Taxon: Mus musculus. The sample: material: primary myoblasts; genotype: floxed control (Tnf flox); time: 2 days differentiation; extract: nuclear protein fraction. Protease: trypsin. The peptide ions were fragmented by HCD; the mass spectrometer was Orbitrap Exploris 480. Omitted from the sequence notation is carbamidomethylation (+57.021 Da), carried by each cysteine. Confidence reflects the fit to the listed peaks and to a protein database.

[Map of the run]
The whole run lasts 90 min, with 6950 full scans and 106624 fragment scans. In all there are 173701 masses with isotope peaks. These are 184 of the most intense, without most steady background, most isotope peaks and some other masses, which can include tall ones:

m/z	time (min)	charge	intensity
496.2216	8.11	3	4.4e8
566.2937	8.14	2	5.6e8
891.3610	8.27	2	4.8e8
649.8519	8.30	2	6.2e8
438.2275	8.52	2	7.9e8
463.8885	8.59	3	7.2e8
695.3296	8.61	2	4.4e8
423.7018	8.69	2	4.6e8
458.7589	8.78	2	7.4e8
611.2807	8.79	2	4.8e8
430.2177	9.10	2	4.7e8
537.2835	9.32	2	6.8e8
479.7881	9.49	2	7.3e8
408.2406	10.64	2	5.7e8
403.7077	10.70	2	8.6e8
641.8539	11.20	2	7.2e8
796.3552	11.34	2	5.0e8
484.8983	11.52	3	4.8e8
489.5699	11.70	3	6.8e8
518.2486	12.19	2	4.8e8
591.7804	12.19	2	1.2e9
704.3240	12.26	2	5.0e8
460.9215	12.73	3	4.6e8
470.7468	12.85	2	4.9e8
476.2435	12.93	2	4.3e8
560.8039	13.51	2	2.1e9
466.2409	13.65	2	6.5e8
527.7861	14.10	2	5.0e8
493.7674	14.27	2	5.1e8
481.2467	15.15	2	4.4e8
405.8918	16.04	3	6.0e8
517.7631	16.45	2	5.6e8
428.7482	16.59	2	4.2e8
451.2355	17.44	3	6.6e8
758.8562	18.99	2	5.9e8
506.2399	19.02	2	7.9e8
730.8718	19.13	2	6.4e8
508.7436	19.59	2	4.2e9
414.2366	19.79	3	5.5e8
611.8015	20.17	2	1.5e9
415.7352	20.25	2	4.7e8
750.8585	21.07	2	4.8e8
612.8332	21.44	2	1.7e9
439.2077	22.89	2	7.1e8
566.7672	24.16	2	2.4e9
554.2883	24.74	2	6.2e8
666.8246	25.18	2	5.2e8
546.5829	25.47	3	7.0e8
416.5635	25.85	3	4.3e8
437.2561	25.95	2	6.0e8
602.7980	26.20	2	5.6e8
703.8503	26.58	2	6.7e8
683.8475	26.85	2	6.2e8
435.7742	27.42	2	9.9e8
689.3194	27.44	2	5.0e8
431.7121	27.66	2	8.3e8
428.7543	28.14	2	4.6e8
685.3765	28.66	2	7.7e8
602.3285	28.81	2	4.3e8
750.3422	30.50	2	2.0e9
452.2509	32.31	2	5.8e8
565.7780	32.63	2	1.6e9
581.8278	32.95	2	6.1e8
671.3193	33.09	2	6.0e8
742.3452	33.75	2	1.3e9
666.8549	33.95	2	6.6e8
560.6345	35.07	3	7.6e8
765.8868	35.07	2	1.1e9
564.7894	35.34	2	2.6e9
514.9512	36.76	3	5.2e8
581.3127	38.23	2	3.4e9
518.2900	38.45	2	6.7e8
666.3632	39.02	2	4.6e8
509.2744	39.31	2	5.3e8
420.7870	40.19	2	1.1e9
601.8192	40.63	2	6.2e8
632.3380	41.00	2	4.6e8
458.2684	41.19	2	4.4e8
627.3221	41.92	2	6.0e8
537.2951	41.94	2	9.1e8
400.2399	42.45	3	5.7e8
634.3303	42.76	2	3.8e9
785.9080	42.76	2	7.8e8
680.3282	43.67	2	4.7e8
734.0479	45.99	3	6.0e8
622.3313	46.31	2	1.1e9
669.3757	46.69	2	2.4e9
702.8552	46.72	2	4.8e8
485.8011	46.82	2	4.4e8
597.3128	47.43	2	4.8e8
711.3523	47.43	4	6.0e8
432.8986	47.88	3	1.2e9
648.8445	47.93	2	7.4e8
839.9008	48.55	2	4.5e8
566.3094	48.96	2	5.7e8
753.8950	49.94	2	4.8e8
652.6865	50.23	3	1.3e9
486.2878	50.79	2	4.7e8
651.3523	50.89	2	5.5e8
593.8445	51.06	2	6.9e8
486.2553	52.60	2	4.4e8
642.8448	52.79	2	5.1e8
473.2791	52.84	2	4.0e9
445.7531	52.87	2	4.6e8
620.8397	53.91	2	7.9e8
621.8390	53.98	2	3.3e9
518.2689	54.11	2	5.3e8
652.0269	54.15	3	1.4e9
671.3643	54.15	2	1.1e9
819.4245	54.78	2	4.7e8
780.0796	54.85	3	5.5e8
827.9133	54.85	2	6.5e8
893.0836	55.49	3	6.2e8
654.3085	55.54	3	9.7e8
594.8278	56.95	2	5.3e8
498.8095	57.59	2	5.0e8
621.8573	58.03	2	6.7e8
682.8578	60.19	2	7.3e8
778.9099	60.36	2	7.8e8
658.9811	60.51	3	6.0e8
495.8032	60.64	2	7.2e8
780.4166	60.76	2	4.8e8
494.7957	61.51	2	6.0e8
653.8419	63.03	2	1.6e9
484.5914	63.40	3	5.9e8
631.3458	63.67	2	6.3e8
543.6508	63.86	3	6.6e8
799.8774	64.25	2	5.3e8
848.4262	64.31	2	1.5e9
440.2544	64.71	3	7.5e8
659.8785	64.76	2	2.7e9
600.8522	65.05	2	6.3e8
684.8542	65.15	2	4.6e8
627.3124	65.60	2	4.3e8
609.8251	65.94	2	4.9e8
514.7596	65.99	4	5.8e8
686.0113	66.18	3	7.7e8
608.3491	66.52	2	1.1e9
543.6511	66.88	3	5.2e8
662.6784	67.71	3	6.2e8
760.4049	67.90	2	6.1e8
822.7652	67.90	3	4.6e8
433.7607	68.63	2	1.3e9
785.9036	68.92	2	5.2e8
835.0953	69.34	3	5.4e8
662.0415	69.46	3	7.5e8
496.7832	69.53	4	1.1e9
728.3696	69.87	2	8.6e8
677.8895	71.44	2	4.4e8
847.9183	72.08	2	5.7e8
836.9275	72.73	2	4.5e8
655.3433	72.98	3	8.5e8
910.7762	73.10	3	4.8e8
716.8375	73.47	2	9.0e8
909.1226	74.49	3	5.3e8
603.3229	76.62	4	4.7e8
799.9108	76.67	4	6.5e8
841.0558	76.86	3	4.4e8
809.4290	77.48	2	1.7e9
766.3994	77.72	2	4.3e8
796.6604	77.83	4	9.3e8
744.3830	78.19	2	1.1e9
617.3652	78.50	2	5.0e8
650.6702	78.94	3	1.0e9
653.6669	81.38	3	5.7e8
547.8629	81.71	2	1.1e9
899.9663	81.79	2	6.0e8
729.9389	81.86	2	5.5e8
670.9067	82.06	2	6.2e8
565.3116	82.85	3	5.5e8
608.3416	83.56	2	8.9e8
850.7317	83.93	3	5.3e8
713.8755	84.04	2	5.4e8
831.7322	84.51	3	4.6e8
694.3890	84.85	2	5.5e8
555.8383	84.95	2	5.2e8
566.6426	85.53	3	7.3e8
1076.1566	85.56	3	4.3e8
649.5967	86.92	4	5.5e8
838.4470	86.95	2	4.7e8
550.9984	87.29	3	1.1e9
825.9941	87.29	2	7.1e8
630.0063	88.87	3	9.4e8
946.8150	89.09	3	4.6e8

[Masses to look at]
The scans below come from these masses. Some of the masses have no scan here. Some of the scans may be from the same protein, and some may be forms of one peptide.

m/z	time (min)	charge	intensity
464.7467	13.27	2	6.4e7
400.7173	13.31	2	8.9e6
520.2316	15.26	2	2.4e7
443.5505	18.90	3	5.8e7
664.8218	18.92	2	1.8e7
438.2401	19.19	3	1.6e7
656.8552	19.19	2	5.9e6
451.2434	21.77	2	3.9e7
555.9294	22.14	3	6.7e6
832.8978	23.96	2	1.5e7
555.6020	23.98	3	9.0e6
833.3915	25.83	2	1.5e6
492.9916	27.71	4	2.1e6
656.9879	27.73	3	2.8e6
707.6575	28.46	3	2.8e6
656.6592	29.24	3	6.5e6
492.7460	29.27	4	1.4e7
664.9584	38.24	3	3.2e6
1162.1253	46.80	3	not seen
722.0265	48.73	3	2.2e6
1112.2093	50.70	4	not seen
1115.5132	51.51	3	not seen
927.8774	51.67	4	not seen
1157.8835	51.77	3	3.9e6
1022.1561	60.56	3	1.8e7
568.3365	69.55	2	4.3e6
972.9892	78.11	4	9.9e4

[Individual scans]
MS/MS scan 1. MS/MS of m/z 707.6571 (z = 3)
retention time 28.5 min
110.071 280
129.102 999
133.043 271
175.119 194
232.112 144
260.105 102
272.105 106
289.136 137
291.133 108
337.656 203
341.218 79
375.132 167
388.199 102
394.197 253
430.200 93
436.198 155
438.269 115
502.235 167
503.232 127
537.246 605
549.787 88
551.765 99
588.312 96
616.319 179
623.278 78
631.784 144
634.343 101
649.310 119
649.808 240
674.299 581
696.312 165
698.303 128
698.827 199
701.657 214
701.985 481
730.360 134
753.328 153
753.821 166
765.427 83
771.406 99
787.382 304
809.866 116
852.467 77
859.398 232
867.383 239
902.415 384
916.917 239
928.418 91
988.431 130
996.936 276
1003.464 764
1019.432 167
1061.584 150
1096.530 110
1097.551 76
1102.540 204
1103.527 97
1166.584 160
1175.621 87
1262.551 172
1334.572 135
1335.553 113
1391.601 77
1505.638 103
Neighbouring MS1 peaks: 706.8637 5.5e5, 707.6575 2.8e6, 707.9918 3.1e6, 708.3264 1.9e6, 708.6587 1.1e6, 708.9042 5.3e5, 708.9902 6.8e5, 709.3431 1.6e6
Explained peaks: 110.071 [immonium H], 133.043 [immonium C(cam)], 175.119 [y1], 232.112 [int(CV-CO)], 260.105 [int(CV)], 272.105 [b2-NH3], 289.136 [b2], 337.656 [y5^2], 375.132 [int(CVD)], 388.199 [b3], 394.197 [y6^2], 430.200 [b7^2], 436.198 [y3], 502.235 [y8^2], 503.232 [b4], 537.246 [y4], 551.765 [y9^2], 616.319 [b5], 623.278 [y10-NH3^2], 631.784 [y10^2], 674.299 [y5], 696.312 [y11^2], 701.657 [precursor-H2O^3], 701.985 [precursor-NH3^3], 730.360 [b6], 753.328 [y12^2], 787.382 [y6], 809.866 [y13^2], 859.398 [b7], 867.383 [y14^2], 902.415 [y7], 916.917 [y15^2], 988.431 [y16-NH3^2], 996.936 [y16^2], 1003.464 [y8], 1019.432 [b8], 1102.540 [y9], 1262.551 [y10], 1334.572 [b11], 1391.601 [y11], 1505.638 [y12]
Candidate peptides: {"KCVDINECVTDLHTCTR": "confident, 99%"}
From: Fibulin-2 (Fbln2, P37889)

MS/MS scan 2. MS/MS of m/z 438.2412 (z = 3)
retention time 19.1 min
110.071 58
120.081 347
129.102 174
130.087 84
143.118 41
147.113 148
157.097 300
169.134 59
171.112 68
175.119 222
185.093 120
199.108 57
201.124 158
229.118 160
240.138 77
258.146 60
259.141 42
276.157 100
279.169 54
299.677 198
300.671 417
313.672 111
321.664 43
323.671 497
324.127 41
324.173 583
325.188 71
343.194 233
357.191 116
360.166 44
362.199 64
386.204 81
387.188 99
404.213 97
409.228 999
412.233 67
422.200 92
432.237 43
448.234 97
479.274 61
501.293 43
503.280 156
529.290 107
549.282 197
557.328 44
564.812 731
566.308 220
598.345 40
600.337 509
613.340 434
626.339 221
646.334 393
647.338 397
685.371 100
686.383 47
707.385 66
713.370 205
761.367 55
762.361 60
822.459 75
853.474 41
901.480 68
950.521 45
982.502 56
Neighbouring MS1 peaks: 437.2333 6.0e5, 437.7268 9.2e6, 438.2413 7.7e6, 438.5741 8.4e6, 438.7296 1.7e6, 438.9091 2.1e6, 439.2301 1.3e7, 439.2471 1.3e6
Explained peaks: 120.081 [immonium F], 129.102 [y1-H2O], 130.087 [y1-NH3], 147.113 [y1], 157.097 [a2], 185.093 [b2], 258.146 [y2-H2O], 276.157 [y2], 300.671 [y5^2], 325.188 [int(PVQ)], 357.191 [b7^2], 386.204 [y3-H2O], 387.188 [y3-NH3], 404.213 [y3], 409.228 [y11^3], 412.233 [b4], 432.237 [precursor-H2O^3], 479.274 [int(PARPG)], 503.280 [y4], 529.290 [y9^2], 549.282 [b6-NH3], 564.812 [y10^2], 566.308 [b6], 600.337 [y5], 613.340 [y11^2], 626.339 [int(PARPGF)], 713.370 [b7], 901.480 [y8]
Candidate peptides: {"SPARPGFPVQEK": "confident, 99%"}
From: Fibulin-2 (Fbln2, P37889)

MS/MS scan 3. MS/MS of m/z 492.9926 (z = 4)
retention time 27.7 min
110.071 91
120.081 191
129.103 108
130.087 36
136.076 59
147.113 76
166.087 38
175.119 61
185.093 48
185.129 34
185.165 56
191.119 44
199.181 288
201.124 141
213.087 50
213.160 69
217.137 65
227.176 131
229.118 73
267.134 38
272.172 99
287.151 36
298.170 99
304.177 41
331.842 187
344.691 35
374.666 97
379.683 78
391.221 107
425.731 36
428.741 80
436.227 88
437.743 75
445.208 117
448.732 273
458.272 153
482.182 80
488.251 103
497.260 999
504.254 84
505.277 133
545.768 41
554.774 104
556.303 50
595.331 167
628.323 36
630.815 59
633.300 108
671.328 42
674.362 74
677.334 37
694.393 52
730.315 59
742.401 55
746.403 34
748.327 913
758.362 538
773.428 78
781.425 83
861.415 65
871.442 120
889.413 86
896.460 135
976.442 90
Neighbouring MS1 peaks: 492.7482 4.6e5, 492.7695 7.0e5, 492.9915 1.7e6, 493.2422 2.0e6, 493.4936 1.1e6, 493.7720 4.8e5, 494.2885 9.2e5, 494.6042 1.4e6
Explained peaks: 110.071 [immonium H], 120.081 [immonium F], 175.119 [y1], 185.093 [int(DP-CO)], 201.124 [int(DI-CO)], 213.087 [int(DP)], 229.118 [int(DI)], 272.172 [y2], 287.151 [b2-NH3], 298.170 [y5^2], 304.177 [b2], 331.842 [y9^3], 374.666 [b6^2], 391.221 [y7^2], 448.732 [y8^2], 458.272 [y4], 488.251 [y9-H2O^2], 497.260 [y9^2], 504.254 [b4], 545.768 [y10-H2O^2], 554.774 [y10^2], 595.331 [y5], 633.300 [b5], 694.393 [y6], 730.315 [b6-H2O], 748.327 [b6], 781.425 [y7], 861.415 [b7], 889.413 [b16-NH3^2], 896.460 [y8], 976.442 [b8]
Candidate peptides: {"FRAEEDIDPN[+0.9840]SVHSVPR": "confident, 99%"}
From: Fibulin-2 (Fbln2, P37889)

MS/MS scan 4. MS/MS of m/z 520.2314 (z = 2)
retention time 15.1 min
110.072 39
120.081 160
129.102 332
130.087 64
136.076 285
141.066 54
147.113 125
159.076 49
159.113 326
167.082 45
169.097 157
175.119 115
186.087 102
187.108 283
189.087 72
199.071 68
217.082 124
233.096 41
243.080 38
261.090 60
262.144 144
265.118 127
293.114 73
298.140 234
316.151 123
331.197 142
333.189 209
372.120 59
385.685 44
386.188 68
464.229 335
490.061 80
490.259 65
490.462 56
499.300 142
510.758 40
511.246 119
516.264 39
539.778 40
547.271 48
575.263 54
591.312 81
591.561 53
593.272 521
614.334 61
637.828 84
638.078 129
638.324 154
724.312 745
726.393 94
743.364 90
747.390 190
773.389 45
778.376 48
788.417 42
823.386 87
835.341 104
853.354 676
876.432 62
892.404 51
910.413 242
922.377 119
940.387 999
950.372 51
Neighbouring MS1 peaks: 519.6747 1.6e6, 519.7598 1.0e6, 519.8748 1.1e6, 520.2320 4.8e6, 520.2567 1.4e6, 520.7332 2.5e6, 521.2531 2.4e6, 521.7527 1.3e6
Explained peaks: 141.066 [int(AS-H2O)], 159.076 [int(AS)], 159.113 [a2], 169.097 [b2-H2O], 175.119 [y1], 187.108 [b2], 189.087 [int(SE-CO)], 199.071 [int(SE-H2O)], 217.082 [int(SE)], 233.096 [int(EM-CO)], 243.080 [int(EM-H2O)], 261.090 [int(EM)], 298.140 [b3-H2O], 316.151 [b3], 333.189 [y3], 464.229 [y4], 575.263 [y5-H2O], 593.272 [y5], 724.312 [y6], 835.341 [y7-H2O], 853.354 [y7], 922.377 [y8-H2O], 940.387 [y8]
Candidate peptides: {"VSEMEMASR": "confident, 99%"}
From: Fibulin-2 (Fbln2, P37889)
Likely also present: YESLTDPSK/2 at m/z 520.25, with 147.113 [y1], 293.114 [b2], 331.197 [y3], 547.271 [y5], 747.390 [y7], 876.432 [y8]

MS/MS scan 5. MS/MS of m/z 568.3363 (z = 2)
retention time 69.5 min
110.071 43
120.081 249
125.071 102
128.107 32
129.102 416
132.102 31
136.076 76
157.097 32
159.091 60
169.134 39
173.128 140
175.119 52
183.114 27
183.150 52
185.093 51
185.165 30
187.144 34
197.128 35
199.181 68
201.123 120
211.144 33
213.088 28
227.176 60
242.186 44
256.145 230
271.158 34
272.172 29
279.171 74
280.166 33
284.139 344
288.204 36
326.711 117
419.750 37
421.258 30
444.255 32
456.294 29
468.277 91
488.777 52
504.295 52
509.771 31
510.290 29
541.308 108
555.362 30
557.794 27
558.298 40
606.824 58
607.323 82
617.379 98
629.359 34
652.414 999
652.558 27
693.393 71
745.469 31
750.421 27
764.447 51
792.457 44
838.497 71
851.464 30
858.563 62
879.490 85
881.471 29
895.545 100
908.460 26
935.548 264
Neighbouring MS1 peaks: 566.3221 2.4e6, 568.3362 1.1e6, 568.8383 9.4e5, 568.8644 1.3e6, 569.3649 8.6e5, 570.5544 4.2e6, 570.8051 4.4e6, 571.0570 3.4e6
Explained peaks: 159.091 [immonium W], 173.128 [a2], 175.119 [y1], 183.114 [b2-H2O], 201.123 [b2], 272.172 [y2], 280.166 [b3-H2O], 326.711 [y6^2], 419.750 [y7^2], 456.294 [y4], 468.277 [y8^2], 510.290 [y9-NH3^2], 555.362 [y5], 652.414 [y6], 838.497 [y7], 935.548 [y8]
Candidate peptides: {"VTPWPVALPR": "confident, 99%"}
From: Fibulin-2 (Fbln2, P37889)

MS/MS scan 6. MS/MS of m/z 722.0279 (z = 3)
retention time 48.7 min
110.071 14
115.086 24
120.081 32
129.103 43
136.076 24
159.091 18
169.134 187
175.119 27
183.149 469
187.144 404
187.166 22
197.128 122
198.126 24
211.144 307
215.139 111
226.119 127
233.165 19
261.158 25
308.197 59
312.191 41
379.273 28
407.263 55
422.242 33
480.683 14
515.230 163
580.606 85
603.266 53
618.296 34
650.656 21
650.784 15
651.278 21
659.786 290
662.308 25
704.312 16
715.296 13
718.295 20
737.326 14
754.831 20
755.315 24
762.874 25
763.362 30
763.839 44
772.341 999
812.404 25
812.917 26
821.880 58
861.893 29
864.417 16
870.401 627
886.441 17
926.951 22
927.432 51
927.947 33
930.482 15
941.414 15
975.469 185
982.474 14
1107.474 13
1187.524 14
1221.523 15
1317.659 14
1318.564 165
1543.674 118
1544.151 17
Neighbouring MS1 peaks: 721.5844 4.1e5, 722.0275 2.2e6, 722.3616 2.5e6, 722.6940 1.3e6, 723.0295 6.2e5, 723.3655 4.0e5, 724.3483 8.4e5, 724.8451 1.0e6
Explained peaks: 175.119 [y1], 183.149 [int(IP-CO)], 187.144 [a2], 197.128 [b2-H2O], 211.144 [int(IP)], 215.139 [b2], 226.119 [int(PQ)], 308.197 [int(PLP)], 312.191 [b3], 407.263 [b4-H2O], 422.242 [int(PVPQ)], 603.266 [y5], 618.296 [y16^3], 650.784 [y11-H2O^2], 651.278 [y11-NH3^2], 659.786 [y11^2], 715.296 [y12-NH3^2], 718.295 [y6], 772.341 [y13^2], 821.880 [y14^2], 861.893 [y15-NH3^2], 870.401 [y15^2], 926.951 [y16^2], 975.469 [y17^2], 1107.474 [y9], 1221.523 [y10], 1318.564 [y11], 1543.674 [y13]
Candidate peptides: {"TIPLPVPQPNTCKDNGPCR": "confident, 99%"}
From: Fibulin-2 (Fbln2, P37889)

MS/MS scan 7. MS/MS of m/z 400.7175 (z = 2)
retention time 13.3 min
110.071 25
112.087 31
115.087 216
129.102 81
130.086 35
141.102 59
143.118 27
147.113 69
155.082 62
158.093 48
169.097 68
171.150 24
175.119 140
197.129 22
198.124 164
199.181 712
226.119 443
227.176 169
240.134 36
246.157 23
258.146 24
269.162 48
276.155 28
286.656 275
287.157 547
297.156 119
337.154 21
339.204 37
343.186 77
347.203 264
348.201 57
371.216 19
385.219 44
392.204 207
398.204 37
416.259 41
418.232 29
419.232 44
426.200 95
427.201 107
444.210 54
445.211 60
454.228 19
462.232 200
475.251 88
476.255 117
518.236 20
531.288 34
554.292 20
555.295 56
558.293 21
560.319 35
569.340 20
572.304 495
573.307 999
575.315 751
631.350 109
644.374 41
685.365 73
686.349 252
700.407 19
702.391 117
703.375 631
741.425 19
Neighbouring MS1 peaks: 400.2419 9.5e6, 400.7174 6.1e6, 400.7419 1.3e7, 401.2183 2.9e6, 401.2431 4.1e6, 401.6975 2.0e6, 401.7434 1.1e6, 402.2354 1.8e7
Explained peaks: 112.087 [immonium R-NH3], 158.093 [y1-NH3], 175.119 [y1], 198.124 [a2], 226.119 [b2], 246.157 [y2], 339.204 [b3], 343.186 [y6-H2O^2], 347.203 [y3], 392.204 [precursor-NH3^2], 454.228 [b4], 462.232 [y4], 558.293 [y5-NH3], 575.315 [y5], 685.365 [y6-H2O], 686.349 [y6-NH3], 703.375 [y6]
Candidate peptides: {"PQLDTAR": "confident, 99%"}
From: Fibulin-2 (Fbln2, P37889)

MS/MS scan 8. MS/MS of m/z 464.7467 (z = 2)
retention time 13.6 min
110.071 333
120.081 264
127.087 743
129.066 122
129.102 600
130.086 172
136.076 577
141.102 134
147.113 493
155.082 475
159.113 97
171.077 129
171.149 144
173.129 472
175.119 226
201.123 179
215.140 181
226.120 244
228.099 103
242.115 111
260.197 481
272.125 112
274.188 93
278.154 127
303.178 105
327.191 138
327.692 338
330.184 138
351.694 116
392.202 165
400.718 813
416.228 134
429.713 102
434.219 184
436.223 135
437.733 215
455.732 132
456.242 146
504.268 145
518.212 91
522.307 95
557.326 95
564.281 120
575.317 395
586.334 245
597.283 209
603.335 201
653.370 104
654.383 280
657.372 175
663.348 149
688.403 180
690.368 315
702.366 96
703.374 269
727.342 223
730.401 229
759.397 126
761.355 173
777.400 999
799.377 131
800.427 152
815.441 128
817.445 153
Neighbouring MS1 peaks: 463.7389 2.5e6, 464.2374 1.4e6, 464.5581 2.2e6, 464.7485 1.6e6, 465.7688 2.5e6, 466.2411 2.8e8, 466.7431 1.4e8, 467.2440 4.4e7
Against scan 7, the neutral mass is about 128.06 Da heavier. The peaks in common include that scan's y1, y5 and y6.
Explained peaks: 129.066 [b2], 175.119 [y1], 226.120 [b3], 392.202 [y7-NH3^2], 400.718 [y7^2], 564.281 [b6-H2O], 575.317 [y5], 703.374 [y6], 800.427 [y7]
Candidate peptides: {"GAPQLDTAR": "probable, 95%"}
From: Fibulin-2 (Fbln2, P37889)

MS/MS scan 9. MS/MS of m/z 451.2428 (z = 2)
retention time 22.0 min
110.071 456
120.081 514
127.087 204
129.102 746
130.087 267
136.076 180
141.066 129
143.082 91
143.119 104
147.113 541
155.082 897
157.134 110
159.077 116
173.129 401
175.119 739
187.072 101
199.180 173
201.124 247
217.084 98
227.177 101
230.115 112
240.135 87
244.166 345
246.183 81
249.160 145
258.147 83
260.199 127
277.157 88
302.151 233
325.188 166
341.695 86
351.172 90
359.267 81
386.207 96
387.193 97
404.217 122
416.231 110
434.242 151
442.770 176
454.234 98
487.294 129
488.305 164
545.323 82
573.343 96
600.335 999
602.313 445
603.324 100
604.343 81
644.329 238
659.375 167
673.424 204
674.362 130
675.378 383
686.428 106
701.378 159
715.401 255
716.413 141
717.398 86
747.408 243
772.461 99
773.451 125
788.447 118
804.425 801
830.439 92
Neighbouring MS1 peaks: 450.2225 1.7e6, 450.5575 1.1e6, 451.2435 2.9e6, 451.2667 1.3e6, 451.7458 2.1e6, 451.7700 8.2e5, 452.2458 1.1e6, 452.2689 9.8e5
Relative to scan 2, this peptide measures about 411.23 Da lighter. Shared peaks include that scan's y1, y3 and y5. Moved by the same mass: that scan's b6 to 155.082 (b2 here).
Explained peaks: 120.081 [immonium F], 127.087 [a2], 129.102 [y1-H2O], 130.087 [y1-NH3], 147.113 [y1], 155.082 [b2], 258.147 [y2-H2O], 302.151 [b3], 325.188 [int(PVQ)], 386.207 [y3-H2O], 404.217 [y3], 600.335 [y5], 747.408 [y6], 804.425 [y7]
Candidate peptides: {"PGFPVQEK": "confident, 98%"}
From: Fibulin-2 (Fbln2, P37889)

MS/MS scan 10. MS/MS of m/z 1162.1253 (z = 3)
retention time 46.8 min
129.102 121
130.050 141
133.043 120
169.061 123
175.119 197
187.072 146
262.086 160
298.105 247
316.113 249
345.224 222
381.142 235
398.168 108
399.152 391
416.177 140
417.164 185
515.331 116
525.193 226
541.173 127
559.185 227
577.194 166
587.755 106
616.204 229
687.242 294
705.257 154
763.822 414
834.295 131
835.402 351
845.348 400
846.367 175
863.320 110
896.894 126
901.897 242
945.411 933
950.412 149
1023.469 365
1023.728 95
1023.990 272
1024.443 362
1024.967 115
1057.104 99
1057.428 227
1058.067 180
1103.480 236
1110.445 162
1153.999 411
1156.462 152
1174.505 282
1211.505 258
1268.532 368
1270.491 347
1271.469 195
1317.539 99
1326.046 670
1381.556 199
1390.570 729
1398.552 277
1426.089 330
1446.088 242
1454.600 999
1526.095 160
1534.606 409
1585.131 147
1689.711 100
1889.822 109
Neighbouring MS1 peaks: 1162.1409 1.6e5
Explained peaks: 133.043 [immonium C(cam)], 169.061 [b2-H2O], 175.119 [y1], 187.072 [b2], 262.086 [int(TC)], 298.105 [b3-H2O], 316.113 [b3], 345.224 [y3], 399.152 [b4-H2O], 417.164 [b4], 515.331 [y5], 559.185 [b5-H2O], 577.194 [b5], 616.204 [b6-H2O], 687.242 [b7-H2O], 705.257 [b7], 763.822 [y12^2], 834.295 [b8], 835.402 [y7], 845.348 [y13^2], 901.897 [y14^2], 945.411 [y15^2], 950.412 [y8], 1023.469 [y17^2], 1103.480 [y18^2], 1110.445 [y9], 1153.999 [y19^2], 1156.462 [precursor-NH3^3], 1211.505 [y20^2], 1268.532 [y21^2], 1270.491 [y10], 1317.539 [y22-NH3^2], 1326.046 [y22^2], 1381.556 [y23-H2O^2], 1390.570 [y23^2], 1398.552 [y11], 1426.089 [y24^2], 1446.088 [y25-NH3^2], 1454.600 [y25^2], 1526.095 [y26-NH3^2], 1534.606 [y26^2], 1585.131 [y27^2], 1689.711 [y13], 1889.822 [y15]
Candidate peptides: {"EGETCGAEDNDTCGVSLYKQCCDCCGLGLR": "confident, 99%"}
From: Fibulin-2 (Fbln2, P37889)

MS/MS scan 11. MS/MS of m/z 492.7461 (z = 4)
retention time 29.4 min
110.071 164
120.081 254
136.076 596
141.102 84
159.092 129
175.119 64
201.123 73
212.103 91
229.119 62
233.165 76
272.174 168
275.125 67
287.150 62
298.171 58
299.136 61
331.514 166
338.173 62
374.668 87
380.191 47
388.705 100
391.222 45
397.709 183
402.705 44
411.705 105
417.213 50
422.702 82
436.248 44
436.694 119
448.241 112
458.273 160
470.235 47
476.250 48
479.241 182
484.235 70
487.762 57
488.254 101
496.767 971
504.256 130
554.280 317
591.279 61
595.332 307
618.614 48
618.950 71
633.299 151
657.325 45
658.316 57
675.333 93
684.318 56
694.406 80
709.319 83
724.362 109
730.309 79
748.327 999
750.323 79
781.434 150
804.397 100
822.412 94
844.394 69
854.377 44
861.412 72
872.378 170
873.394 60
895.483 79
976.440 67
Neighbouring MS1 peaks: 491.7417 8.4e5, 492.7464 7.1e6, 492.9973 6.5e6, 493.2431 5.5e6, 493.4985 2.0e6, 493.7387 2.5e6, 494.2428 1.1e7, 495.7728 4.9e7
Against scan 3, this peptide measures about 0.99 Da lighter. Shared peaks include scan 3's y1, y2, y4, y5, y5^2, y6, y7 and y7^2. Moved by the same mass, divided by the ion's charge: scan 3's y8 to 895.483, y8^2 to 448.241, y9^2 to 496.767, y9^3 to 331.514, y10^2 to 554.280.
Explained peaks: 110.071 [immonium H], 120.081 [immonium F], 175.119 [y1], 201.123 [int(DI-CO)], 212.103 [int(PN)], 229.119 [int(DI)], 272.174 [y2], 287.150 [b2-NH3], 298.171 [y5^2], 299.136 [int(PNS)], 331.514 [y9^3], 374.668 [b6^2], 391.222 [y7^2], 448.241 [y8^2], 458.273 [y4], 487.762 [y9-H2O^2], 488.254 [y9-NH3^2], 496.767 [y9^2], 504.256 [b4], 554.280 [y10^2], 595.332 [y5], 633.299 [b5], 694.406 [y6], 730.309 [b6-H2O], 748.327 [b6], 781.434 [y7], 844.394 [b7-NH3], 861.412 [b7], 895.483 [y8], 976.440 [b8]
Candidate peptides: {"FRAEEDIDPNSVHSVPR": "confident, 99%"}
From: Fibulin-2 (Fbln2, P37889)

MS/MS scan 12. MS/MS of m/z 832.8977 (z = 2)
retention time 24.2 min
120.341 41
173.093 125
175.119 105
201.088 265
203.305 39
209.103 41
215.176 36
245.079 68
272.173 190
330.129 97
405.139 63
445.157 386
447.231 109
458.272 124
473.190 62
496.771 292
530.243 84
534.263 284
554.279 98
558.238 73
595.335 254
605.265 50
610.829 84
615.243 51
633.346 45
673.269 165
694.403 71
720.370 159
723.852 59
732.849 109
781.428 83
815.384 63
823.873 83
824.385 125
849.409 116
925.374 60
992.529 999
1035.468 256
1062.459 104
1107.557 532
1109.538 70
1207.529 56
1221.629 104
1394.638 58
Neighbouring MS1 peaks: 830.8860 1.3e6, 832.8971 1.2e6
Compared with scan 11, this peptide measures about 303.17 Da lighter. Recurring here: that scan's y1, y2, y4, y5, y6, y7, y9^2 and y10^2. Shifted by that mass: scan 11's b4 to 201.088 (b2 here), b5 to 330.129 (b3 here), b6 to 445.157 (b4 here), b7 to 558.238 (b5 here), b8 to 673.269 (b6 here).
Explained peaks: 173.093 [a2], 175.119 [y1], 201.088 [b2], 245.079 [int(ED)], 272.173 [y2], 330.129 [b3], 445.157 [b4], 458.272 [y4], 473.190 [int(EDID)], 496.771 [y9^2], 530.243 [a5], 554.279 [y10^2], 558.238 [b5], 595.335 [y5], 610.829 [y11^2], 673.269 [b6], 694.403 [y6], 723.852 [y13-H2O^2], 732.849 [y13^2], 781.428 [y7], 824.385 [precursor-NH3^2], 992.529 [y9], 1107.557 [y10], 1207.529 [b11]
Candidate peptides: {"AEEDIDPNSVHSVPR": "confident, 99%"}
From: Fibulin-2 (Fbln2, P37889)

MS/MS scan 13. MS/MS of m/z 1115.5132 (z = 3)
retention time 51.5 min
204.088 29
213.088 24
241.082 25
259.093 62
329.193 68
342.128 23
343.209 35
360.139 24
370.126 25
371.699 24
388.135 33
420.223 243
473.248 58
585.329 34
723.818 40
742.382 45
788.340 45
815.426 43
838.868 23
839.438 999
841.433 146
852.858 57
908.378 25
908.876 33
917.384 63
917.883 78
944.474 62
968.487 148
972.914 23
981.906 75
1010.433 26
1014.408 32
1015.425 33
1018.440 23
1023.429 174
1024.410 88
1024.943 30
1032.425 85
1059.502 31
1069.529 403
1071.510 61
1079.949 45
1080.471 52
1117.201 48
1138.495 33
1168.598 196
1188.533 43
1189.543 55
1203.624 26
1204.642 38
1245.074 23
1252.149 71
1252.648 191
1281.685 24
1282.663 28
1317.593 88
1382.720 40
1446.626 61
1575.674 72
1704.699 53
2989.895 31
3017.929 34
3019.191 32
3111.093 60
Explained peaks: 241.082 [int(EE-H2O)], 259.093 [int(EE)], 329.193 [y3], 342.128 [int(TEE-H2O)], 360.139 [int(TEE)], 370.126 [int(EEE-H2O)], 371.699 [y8^2], 388.135 [int(EEE)], 420.223 [y9^2], 473.248 [y5], 585.329 [b5], 723.818 [b12^2], 742.382 [y8], 788.340 [b13^2], 815.426 [b7], 839.438 [y9], 852.858 [b14^2], 908.378 [b15-H2O^2], 908.876 [b15-NH3^2], 917.384 [b15^2], 917.883 [b15^2 iso1], 944.474 [b8], 968.487 [y10], 972.914 [b16-H2O^2], 981.906 [b16^2], 1023.429 [b17-H2O^2], 1032.425 [b17^2], 1059.502 [b9], 1069.529 [y11], 1079.949 [b18-H2O^2], 1080.471 [b18-NH3^2], 1138.495 [b19^2], 1168.598 [y12], 1188.533 [b10], 1189.543 [b10 iso1], 1281.685 [y13], 1317.593 [b11], 1382.720 [y14], 1446.626 [b12], 1575.674 [b13], 1704.699 [b14]
Candidate peptides: {"RVTLDTEEDEEEEEEETLVTEPPTAGSPGR": "confident, 99%"}
From: Fibulin-2 (Fbln2, P37889)

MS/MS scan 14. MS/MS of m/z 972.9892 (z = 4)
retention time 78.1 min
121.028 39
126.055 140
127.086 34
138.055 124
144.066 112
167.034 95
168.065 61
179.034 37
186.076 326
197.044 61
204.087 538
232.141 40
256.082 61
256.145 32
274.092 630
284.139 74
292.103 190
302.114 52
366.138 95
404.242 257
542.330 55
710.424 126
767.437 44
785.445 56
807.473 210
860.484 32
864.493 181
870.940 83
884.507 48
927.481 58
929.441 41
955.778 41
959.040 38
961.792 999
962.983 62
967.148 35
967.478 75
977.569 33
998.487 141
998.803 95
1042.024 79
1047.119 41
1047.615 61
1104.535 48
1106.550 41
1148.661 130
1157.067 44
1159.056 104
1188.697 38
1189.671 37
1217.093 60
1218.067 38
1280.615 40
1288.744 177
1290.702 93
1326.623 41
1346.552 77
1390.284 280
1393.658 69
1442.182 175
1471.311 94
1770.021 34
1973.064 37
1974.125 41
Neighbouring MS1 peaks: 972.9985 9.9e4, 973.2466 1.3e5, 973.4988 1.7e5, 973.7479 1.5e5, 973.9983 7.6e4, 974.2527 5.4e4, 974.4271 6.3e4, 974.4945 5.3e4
Explained peaks: none made
Candidate peptides: no peptide assigned

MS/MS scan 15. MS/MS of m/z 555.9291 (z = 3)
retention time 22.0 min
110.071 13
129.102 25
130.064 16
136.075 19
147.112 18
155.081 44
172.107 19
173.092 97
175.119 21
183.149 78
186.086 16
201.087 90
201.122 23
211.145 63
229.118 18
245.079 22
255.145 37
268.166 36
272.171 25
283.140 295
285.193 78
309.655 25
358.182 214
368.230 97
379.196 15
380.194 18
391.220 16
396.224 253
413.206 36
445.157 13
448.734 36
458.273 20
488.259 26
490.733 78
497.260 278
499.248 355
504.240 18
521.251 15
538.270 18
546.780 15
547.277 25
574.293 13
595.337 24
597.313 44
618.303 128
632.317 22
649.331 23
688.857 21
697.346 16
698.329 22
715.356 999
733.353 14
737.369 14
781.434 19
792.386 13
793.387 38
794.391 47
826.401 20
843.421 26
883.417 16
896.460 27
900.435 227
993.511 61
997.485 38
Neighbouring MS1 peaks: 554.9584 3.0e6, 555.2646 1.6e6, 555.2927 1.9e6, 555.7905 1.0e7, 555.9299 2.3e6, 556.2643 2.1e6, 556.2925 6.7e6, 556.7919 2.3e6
Against scan 12, this peptide measures about 0.98 Da heavier. The peaks in common include scan 12's b2, b4, y1, y2, y4, y5 and y7. Moved by the same mass, divided by the ion's charge: that scan's y9 to 993.511, y9^2 to 497.260, y13^2 to 733.353.
Explained peaks: 110.071 [immonium H], 173.092 [a2], 175.119 [y1], 201.087 [b2], 255.145 [y2-NH3], 272.171 [y2], 391.220 [y7^2], 445.157 [b4], 448.734 [y8^2], 458.273 [y4], 488.259 [y9-H2O^2], 497.260 [y9^2], 595.337 [y5], 733.353 [y13^2], 781.434 [y7], 896.460 [y8], 993.511 [y9]
Candidate peptides: {"AEEDIDPN[+0.9840]SVHSVPR": "confident, 99%"}
From: Fibulin-2 (Fbln2, P37889)

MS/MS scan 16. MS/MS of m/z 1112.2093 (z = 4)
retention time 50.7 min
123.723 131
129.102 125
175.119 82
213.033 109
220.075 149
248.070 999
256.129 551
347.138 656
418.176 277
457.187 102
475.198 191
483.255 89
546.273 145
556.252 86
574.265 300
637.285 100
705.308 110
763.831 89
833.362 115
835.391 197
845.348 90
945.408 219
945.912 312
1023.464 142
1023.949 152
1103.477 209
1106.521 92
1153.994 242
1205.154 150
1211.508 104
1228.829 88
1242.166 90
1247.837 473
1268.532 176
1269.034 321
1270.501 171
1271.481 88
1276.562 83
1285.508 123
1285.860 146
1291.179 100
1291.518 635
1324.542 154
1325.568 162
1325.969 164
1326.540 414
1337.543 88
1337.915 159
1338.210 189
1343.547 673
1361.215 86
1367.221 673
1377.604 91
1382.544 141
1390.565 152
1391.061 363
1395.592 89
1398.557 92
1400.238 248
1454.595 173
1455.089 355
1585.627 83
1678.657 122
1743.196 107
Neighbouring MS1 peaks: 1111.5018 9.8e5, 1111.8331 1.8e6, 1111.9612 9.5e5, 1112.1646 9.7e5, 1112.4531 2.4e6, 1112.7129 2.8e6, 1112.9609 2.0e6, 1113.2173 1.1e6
Against scan 10, the neutral mass is about 961.45 Da heavier. Recurring here: that scan's y11, y12^2, y13^2, y15^2, y17^2, y18^2, y19^2 and y20^2.
Explained peaks: 175.119 [y1], 220.075 [a2], 248.070 [b2], 347.138 [b3], 418.176 [b4], 457.187 [b5-H2O], 475.198 [b5], 546.273 [a6], 556.252 [b6-H2O], 574.265 [b6], 705.308 [b7], 763.831 [y12^2], 833.362 [b9], 835.391 [y7], 845.348 [y13^2], 945.408 [y15^2], 945.912 [y15^2 iso1], 1023.464 [y17^2], 1103.477 [y18^2], 1153.994 [y19^2], 1205.154 [y31^3], 1211.508 [y20^2], 1228.829 [y32^3], 1247.837 [y33^3], 1269.034 [y21^2], 1276.562 [b13], 1291.518 [y34^3], 1324.542 [y35^3], 1326.540 [y22^2], 1343.547 [y36^3], 1367.221 [y37^3], 1377.604 [b14], 1382.544 [y23-NH3^2], 1391.061 [y23^2], 1398.557 [y11], 1400.238 [y38^3], 1455.089 [y25^2], 1585.627 [y27^2], 1678.657 [y29^2], 1743.196 [y30^2]
Candidate peptides: {"SCVAGVMGAKEGETCGAEDN[+0.9840]DTCGVSLYKQCCDCCGLGLR": "probable, 90%"}
From: Fibulin-2 (Fbln2, P37889)

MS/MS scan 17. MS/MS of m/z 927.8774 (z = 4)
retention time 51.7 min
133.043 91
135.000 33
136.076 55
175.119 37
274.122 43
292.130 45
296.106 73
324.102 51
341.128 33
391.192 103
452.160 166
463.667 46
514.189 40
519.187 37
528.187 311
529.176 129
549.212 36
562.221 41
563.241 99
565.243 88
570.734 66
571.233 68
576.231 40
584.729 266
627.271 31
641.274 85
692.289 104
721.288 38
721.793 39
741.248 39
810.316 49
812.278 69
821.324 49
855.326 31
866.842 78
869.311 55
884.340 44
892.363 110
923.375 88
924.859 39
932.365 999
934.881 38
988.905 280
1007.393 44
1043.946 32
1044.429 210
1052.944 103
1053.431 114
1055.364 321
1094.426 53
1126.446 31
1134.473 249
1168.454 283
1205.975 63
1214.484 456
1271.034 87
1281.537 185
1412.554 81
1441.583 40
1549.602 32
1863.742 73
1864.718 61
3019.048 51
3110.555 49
Explained peaks: 133.043 [immonium C(cam)], 136.076 [immonium Y], 175.119 [y1], 274.122 [int(IC)], 292.130 [int(YQ)], 296.106 [int(CY-CO)], 324.102 [int(CY)], 391.192 [y3], 452.160 [int(CYQ)], 463.667 [b9^2], 519.187 [b10-H2O^2], 528.187 [b10^2], 563.241 [y5], 565.243 [int(ICYQ)], 584.729 [b11^2], 641.274 [b12^2], 692.289 [y6], 721.288 [b13^2], 721.793 [b13^2 iso1], 741.248 [b6], 812.278 [b7], 821.324 [y7], 855.326 [y15^2], 866.842 [b15^2], 869.311 [b8], 892.363 [y8], 923.375 [b16^2], 932.365 [y17^2], 988.905 [y18^2], 1007.393 [y9], 1043.946 [y19-H2O^2], 1044.429 [y19-NH3^2], 1052.944 [y19^2], 1055.364 [b10], 1094.426 [y10], 1134.473 [y20^2], 1168.454 [b11], 1205.975 [y21-NH3^2], 1214.484 [y21^2], 1271.034 [y22^2], 1281.537 [b12], 1412.554 [y13], 1441.583 [b13], 1549.602 [y14], 1863.742 [y17]
Candidate peptides: {"ACHCPDAGGELICYQLPGCHGNFSDAEEGDSER": "confident, 99%"}
From: Fibulin-2 (Fbln2, P37889)

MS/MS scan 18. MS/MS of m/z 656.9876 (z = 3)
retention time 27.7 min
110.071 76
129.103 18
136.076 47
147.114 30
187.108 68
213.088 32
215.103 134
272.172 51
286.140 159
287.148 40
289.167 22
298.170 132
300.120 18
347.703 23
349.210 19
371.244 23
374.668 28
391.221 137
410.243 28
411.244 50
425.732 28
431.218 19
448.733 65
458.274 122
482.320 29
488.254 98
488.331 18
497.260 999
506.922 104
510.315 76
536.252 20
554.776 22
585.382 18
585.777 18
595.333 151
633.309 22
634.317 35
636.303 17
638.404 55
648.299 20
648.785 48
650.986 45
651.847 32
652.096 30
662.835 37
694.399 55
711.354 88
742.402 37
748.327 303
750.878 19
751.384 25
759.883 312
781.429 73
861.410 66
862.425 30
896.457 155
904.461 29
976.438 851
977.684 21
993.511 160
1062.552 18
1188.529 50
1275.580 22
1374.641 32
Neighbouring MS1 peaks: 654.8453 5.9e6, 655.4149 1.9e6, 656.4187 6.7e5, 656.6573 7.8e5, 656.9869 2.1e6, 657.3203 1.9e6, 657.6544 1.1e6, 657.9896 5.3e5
Same neutral mass as scan 3, in a different charge state and at about the same time. Shared peaks include scan 3's y5^2, y6, y7, y7^2, y8, y8^2, y9^2 and y10^2.
Explained peaks: 110.071 [immonium H], 187.108 [int(SV)], 213.088 [int(DP)], 272.172 [y2], 287.148 [b2-NH3], 289.167 [y5-H2O^2], 298.170 [y5^2], 300.120 [int(PN[+0.9840]S)], 347.703 [y6^2], 371.244 [y3], 374.668 [b6^2], 391.221 [y7^2], 448.733 [y8^2], 458.274 [y4], 488.254 [y9-H2O^2], 497.260 [y9^2], 554.776 [y10^2], 595.333 [y5], 650.986 [precursor-H2O^3], 694.399 [y6], 748.327 [b6], 781.429 [y7], 861.410 [b7], 896.457 [y8], 976.438 [b8], 993.511 [y9], 1188.529 [b10]
Candidate peptides: {"FRAEEDIDPN[+0.9840]SVHSVPR": "confident, 99%"}
From: Fibulin-2 (Fbln2, P37889)

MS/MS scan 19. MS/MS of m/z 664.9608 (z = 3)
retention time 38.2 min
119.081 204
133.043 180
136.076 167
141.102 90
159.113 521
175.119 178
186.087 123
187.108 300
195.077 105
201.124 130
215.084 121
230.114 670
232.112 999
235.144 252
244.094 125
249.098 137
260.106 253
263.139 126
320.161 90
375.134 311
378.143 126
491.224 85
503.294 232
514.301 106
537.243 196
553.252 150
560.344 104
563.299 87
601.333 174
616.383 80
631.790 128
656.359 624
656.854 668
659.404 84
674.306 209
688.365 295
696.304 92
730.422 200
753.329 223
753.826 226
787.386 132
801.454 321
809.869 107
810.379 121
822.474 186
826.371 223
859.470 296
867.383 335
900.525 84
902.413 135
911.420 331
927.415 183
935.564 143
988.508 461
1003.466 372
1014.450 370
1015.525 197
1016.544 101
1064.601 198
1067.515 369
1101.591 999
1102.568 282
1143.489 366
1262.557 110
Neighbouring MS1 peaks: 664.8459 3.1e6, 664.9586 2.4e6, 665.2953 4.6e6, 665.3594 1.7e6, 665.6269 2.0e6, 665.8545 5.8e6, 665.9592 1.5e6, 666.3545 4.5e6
Relative to scan 1, the neutral mass is about 128.09 Da lighter. The peaks in common include that scan's y7, y8, y10, y10^2, y11^2, y12^2, y13^2 and y14^2. Shifted by that mass: that scan's b3 to 260.106 (b2 here), b4 to 375.134 (b3 here).
Explained peaks: 133.043 [a1], 175.119 [y1], 232.112 [a2], 260.106 [b2], 375.134 [b3], 537.243 [y4], 631.790 [y10^2], 674.306 [y5], 696.304 [y11^2], 753.329 [y12^2], 753.826 [y12^2 iso1], 787.386 [y6], 809.869 [y13^2], 867.383 [y14^2], 902.413 [y7], 1003.466 [y8], 1262.557 [y10]
Candidate peptides: {"CVDINECVTDLHTCTR": "confident, 99%"}
From: Fibulin-2 (Fbln2, P37889)
Likely also present: TQLEENISQLR/2 at m/z 665.86, with 230.114 [b2], 503.294 [y4], 730.422 [y6], 988.508 [y8], 1101.591 [y9]

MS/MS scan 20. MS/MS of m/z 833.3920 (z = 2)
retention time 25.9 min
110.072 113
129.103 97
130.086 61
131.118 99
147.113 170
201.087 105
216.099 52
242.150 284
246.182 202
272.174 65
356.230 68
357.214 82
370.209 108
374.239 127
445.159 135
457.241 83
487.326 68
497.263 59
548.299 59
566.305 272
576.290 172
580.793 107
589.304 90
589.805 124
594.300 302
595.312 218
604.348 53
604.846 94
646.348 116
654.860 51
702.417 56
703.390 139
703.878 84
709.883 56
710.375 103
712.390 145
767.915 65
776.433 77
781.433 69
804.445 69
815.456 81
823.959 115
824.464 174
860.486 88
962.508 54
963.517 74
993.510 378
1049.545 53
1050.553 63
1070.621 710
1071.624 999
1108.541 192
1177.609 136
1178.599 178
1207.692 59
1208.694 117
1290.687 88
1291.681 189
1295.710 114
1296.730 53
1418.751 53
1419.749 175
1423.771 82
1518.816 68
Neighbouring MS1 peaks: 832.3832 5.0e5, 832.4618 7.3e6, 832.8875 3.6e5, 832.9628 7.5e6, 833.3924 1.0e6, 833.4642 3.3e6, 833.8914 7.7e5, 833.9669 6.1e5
The same neutral mass as scan 15, at another charge, but 4 min later. Shared peaks include scan 15's b2, b4, y2, y7, y9 and y9^2.
Explained peaks: 110.072 [immonium H], 201.087 [b2], 272.174 [y2], 445.159 [b4], 497.263 [y9^2], 781.433 [y7], 993.510 [y9], 1108.541 [y10]
Candidate peptides: {"AEEDIDPN[+0.9840]SVHSVPR": "likely, 80%", "something unlisted": "unlikely, 20%"}
From: Fibulin-2 (Fbln2, P37889), if the peptide is right

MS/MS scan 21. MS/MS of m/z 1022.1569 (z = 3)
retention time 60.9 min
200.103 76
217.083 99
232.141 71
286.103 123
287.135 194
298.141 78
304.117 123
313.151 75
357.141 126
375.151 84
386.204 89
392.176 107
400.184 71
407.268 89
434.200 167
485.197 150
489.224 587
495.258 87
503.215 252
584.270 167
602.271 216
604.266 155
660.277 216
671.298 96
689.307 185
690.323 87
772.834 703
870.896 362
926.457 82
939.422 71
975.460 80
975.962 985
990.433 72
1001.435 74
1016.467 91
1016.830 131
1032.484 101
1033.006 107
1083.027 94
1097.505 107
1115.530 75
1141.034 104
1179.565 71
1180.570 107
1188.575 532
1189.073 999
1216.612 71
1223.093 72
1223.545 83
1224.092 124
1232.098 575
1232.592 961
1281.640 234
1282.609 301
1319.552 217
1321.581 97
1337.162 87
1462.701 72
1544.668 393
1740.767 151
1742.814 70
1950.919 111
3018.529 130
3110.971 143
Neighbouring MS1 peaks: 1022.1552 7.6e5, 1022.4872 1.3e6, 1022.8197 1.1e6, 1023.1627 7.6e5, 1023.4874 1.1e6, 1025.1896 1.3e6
Explained peaks: 200.103 [int(AQ)], 217.083 [b2], 286.103 [b3-H2O], 287.135 [int(SAQ)], 304.117 [b3], 313.151 [int(PNT)], 357.141 [b4-H2O], 375.151 [b4], 386.204 [int(SAQV)], 400.184 [int(SPNT)], 407.268 [int(PLPV)], 485.197 [b5-H2O], 489.224 [y4], 503.215 [b5], 584.270 [b6-H2O], 602.271 [b6], 660.277 [y11^2], 671.298 [b7-H2O], 689.307 [b7], 772.834 [y13^2], 870.896 [y15^2], 975.962 [y17^2], 1001.435 [b10], 1016.467 [precursor-NH3^3], 1032.484 [y18^2], 1083.027 [y19^2], 1097.505 [b11-NH3], 1179.565 [y21-H2O^2], 1188.575 [y21^2], 1189.073 [y21^2 iso1], 1223.093 [y22-H2O^2], 1232.098 [y22^2], 1232.592 [y22^2 iso1], 1281.640 [y23^2], 1319.552 [y11], 1337.162 [y24-NH3^2], 1544.668 [y13], 1740.767 [y15], 1950.919 [y17]
Candidate peptides: {"SESAQVSPNTIPLPVPQPNTCKDN[+0.9840]GPCR": "probable, 85%", "something unlisted": "unlikely, 15%"}
From: Fibulin-2 (Fbln2, P37889)

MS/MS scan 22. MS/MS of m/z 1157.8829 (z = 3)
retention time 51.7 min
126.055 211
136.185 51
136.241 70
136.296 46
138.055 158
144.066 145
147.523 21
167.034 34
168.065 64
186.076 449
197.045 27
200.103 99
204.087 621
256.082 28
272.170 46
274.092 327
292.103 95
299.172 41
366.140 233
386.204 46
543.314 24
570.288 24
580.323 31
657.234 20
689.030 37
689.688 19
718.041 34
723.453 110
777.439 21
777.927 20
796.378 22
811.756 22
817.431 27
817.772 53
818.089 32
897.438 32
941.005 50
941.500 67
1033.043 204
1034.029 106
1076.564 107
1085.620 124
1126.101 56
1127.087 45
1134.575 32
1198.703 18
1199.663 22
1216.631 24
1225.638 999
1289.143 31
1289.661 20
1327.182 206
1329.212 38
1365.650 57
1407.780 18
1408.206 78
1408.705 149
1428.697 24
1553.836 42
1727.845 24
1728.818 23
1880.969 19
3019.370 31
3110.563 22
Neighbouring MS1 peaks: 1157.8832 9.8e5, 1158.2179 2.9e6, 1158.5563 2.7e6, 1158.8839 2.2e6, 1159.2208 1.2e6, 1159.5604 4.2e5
Explained peaks: 138.055 [HexNAc fragment], 144.066 [HexNAc fragment], 168.065 [HexNAc-2H2O], 186.076 [HexNAc-H2O], 200.103 [b2], 204.087 [HexNAc], 272.170 [y2], 274.092 [NeuAc-H2O], 292.103 [NeuAc], 299.172 [b3], 366.140 [HexHexNAc], 386.204 [b4], 543.314 [y9^2], 570.288 [b6], 657.234 [HexHexNAcNeuAc], 718.041 [y19^3], 723.453 [y6], 777.439 [y13^2], 796.378 [b8], 817.431 [Y0^3], 817.772 [Y0^3 iso1], 897.438 [b9], 941.005 [y16^2], 941.500 [y16^2 iso1], 1033.043 [y18^2], 1076.564 [y19^2], 1085.620 [y9], 1126.101 [y20^2], 1198.703 [y10], 1225.638 [Y0^2], 1327.182 [Y1^2], 1365.650 [b13], 1553.836 [y13], 1727.845 [b16], 1880.969 [y16]
Candidate peptides: {"AQVSPSPETPEEIPQHPQLLPR and O-linked sugar of composition HexNAc2Hex2NeuAc1 (+1021.360 Da), position not fixed by the fragments": "probable, 90%"}
From: Fibulin-2 (Fbln2, P37889)

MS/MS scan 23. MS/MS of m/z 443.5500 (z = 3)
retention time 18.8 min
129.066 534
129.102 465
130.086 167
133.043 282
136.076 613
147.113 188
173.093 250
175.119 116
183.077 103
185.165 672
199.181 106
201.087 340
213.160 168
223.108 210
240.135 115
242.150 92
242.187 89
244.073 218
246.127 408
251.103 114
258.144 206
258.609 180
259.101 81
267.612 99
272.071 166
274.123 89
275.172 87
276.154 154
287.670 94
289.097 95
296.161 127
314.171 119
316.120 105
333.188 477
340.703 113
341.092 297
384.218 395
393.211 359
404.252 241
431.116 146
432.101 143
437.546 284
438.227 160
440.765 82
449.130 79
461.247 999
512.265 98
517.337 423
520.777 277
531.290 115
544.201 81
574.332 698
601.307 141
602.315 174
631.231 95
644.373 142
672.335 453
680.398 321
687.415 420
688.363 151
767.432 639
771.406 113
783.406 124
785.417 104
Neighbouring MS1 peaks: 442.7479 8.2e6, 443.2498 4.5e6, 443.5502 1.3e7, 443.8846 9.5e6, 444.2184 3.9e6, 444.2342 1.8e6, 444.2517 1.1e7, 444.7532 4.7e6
Explained peaks: 129.102 [y1-H2O], 130.086 [y1-NH3], 133.043 [immonium C(cam)], 136.076 [immonium Y], 147.113 [y1], 258.144 [y2-H2O], 272.071 [b2-NH3], 276.154 [y2], 289.097 [b2], 340.703 [y5^2], 384.218 [y6^2], 404.252 [y3], 431.116 [b3-H2O], 432.101 [b3-NH3], 437.546 [precursor-H2O^3], 440.765 [y7^2], 449.130 [b3], 512.265 [y8-NH3^2], 517.337 [y4], 520.777 [y8^2], 544.201 [b4-H2O], 631.231 [b5-H2O], 680.398 [y5], 767.432 [y6]
Candidate peptides: {"QCCISYLKEK": "confident, 99%"}
From: Fibulin-2 (Fbln2, P37889)
Likely also present: EALLQASR/2 at m/z 444.25, with 175.119 [y1], 201.087 [b2], 314.171 [b3], 333.188 [y3], 461.247 [y4], 574.332 [y5], 687.415 [y6]

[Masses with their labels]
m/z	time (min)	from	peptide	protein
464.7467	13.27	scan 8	GAPQLDTAR	Fbln2
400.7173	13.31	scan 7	PQLDTAR	Fbln2
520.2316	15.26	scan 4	VSEMEMASR	Fbln2
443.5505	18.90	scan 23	QCCISYLKEK	Fbln2
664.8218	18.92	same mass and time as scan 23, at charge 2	QCCISYLKEK	Fbln2
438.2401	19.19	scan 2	SPARPGFPVQEK	Fbln2
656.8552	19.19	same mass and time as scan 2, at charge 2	SPARPGFPVQEK	Fbln2
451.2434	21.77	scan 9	PGFPVQEK	Fbln2
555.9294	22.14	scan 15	AEEDIDPN[+0.9840]SVHSVPR	Fbln2
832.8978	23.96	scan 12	AEEDIDPNSVHSVPR	Fbln2
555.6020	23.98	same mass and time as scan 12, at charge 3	AEEDIDPNSVHSVPR	Fbln2
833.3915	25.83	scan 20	AEEDIDPN[+0.9840]SVHSVPR (uncertain)	Fbln2, if the peptide is right
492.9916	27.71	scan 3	FRAEEDIDPN[+0.9840]SVHSVPR	Fbln2
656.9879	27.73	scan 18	FRAEEDIDPN[+0.9840]SVHSVPR	Fbln2
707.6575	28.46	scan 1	KCVDINECVTDLHTCTR	Fbln2
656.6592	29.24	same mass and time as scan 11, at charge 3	FRAEEDIDPNSVHSVPR	Fbln2
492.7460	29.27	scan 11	FRAEEDIDPNSVHSVPR	Fbln2
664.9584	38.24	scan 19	CVDINECVTDLHTCTR	Fbln2
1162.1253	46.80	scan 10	EGETCGAEDNDTCGVSLYKQCCDCCGLGLR	Fbln2
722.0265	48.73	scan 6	TIPLPVPQPNTCKDNGPCR	Fbln2
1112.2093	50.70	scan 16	SCVAGVMGAKEGETCGAEDN[+0.9840]DTCGVSLYKQCCDCCGLGLR	Fbln2
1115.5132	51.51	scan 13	RVTLDTEEDEEEEEEETLVTEPPTAGSPGR	Fbln2
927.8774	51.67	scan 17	ACHCPDAGGELICYQLPGCHGNFSDAEEGDSER	Fbln2
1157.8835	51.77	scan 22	AQVSPSPETPEEIPQHPQLLPR + O-linked sugar of composition HexNAc2Hex2NeuAc1 (+1021.360 Da) (site open)	Fbln2
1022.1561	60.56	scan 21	SESAQVSPNTIPLPVPQPNTCKDN[+0.9840]GPCR	Fbln2
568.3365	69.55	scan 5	VTPWPVALPR	Fbln2
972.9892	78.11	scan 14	not assigned	-

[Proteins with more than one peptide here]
- Scans 1, 2, 3, 4, 5, 6, 7, 8, 9, 10, 11, 12, 13, 15, 16, 17, 18, 19, 21, 22 and 23: 18 peptides of Fibulin-2 (Fbln2, P37889). These scans cover residues 158-190, 238-247, 266-295, 303-314, 383-421, 468-517, 567-575, 639-647, 653-680 and 753-769 of its 1221 residues. Scan 20 may belong here too.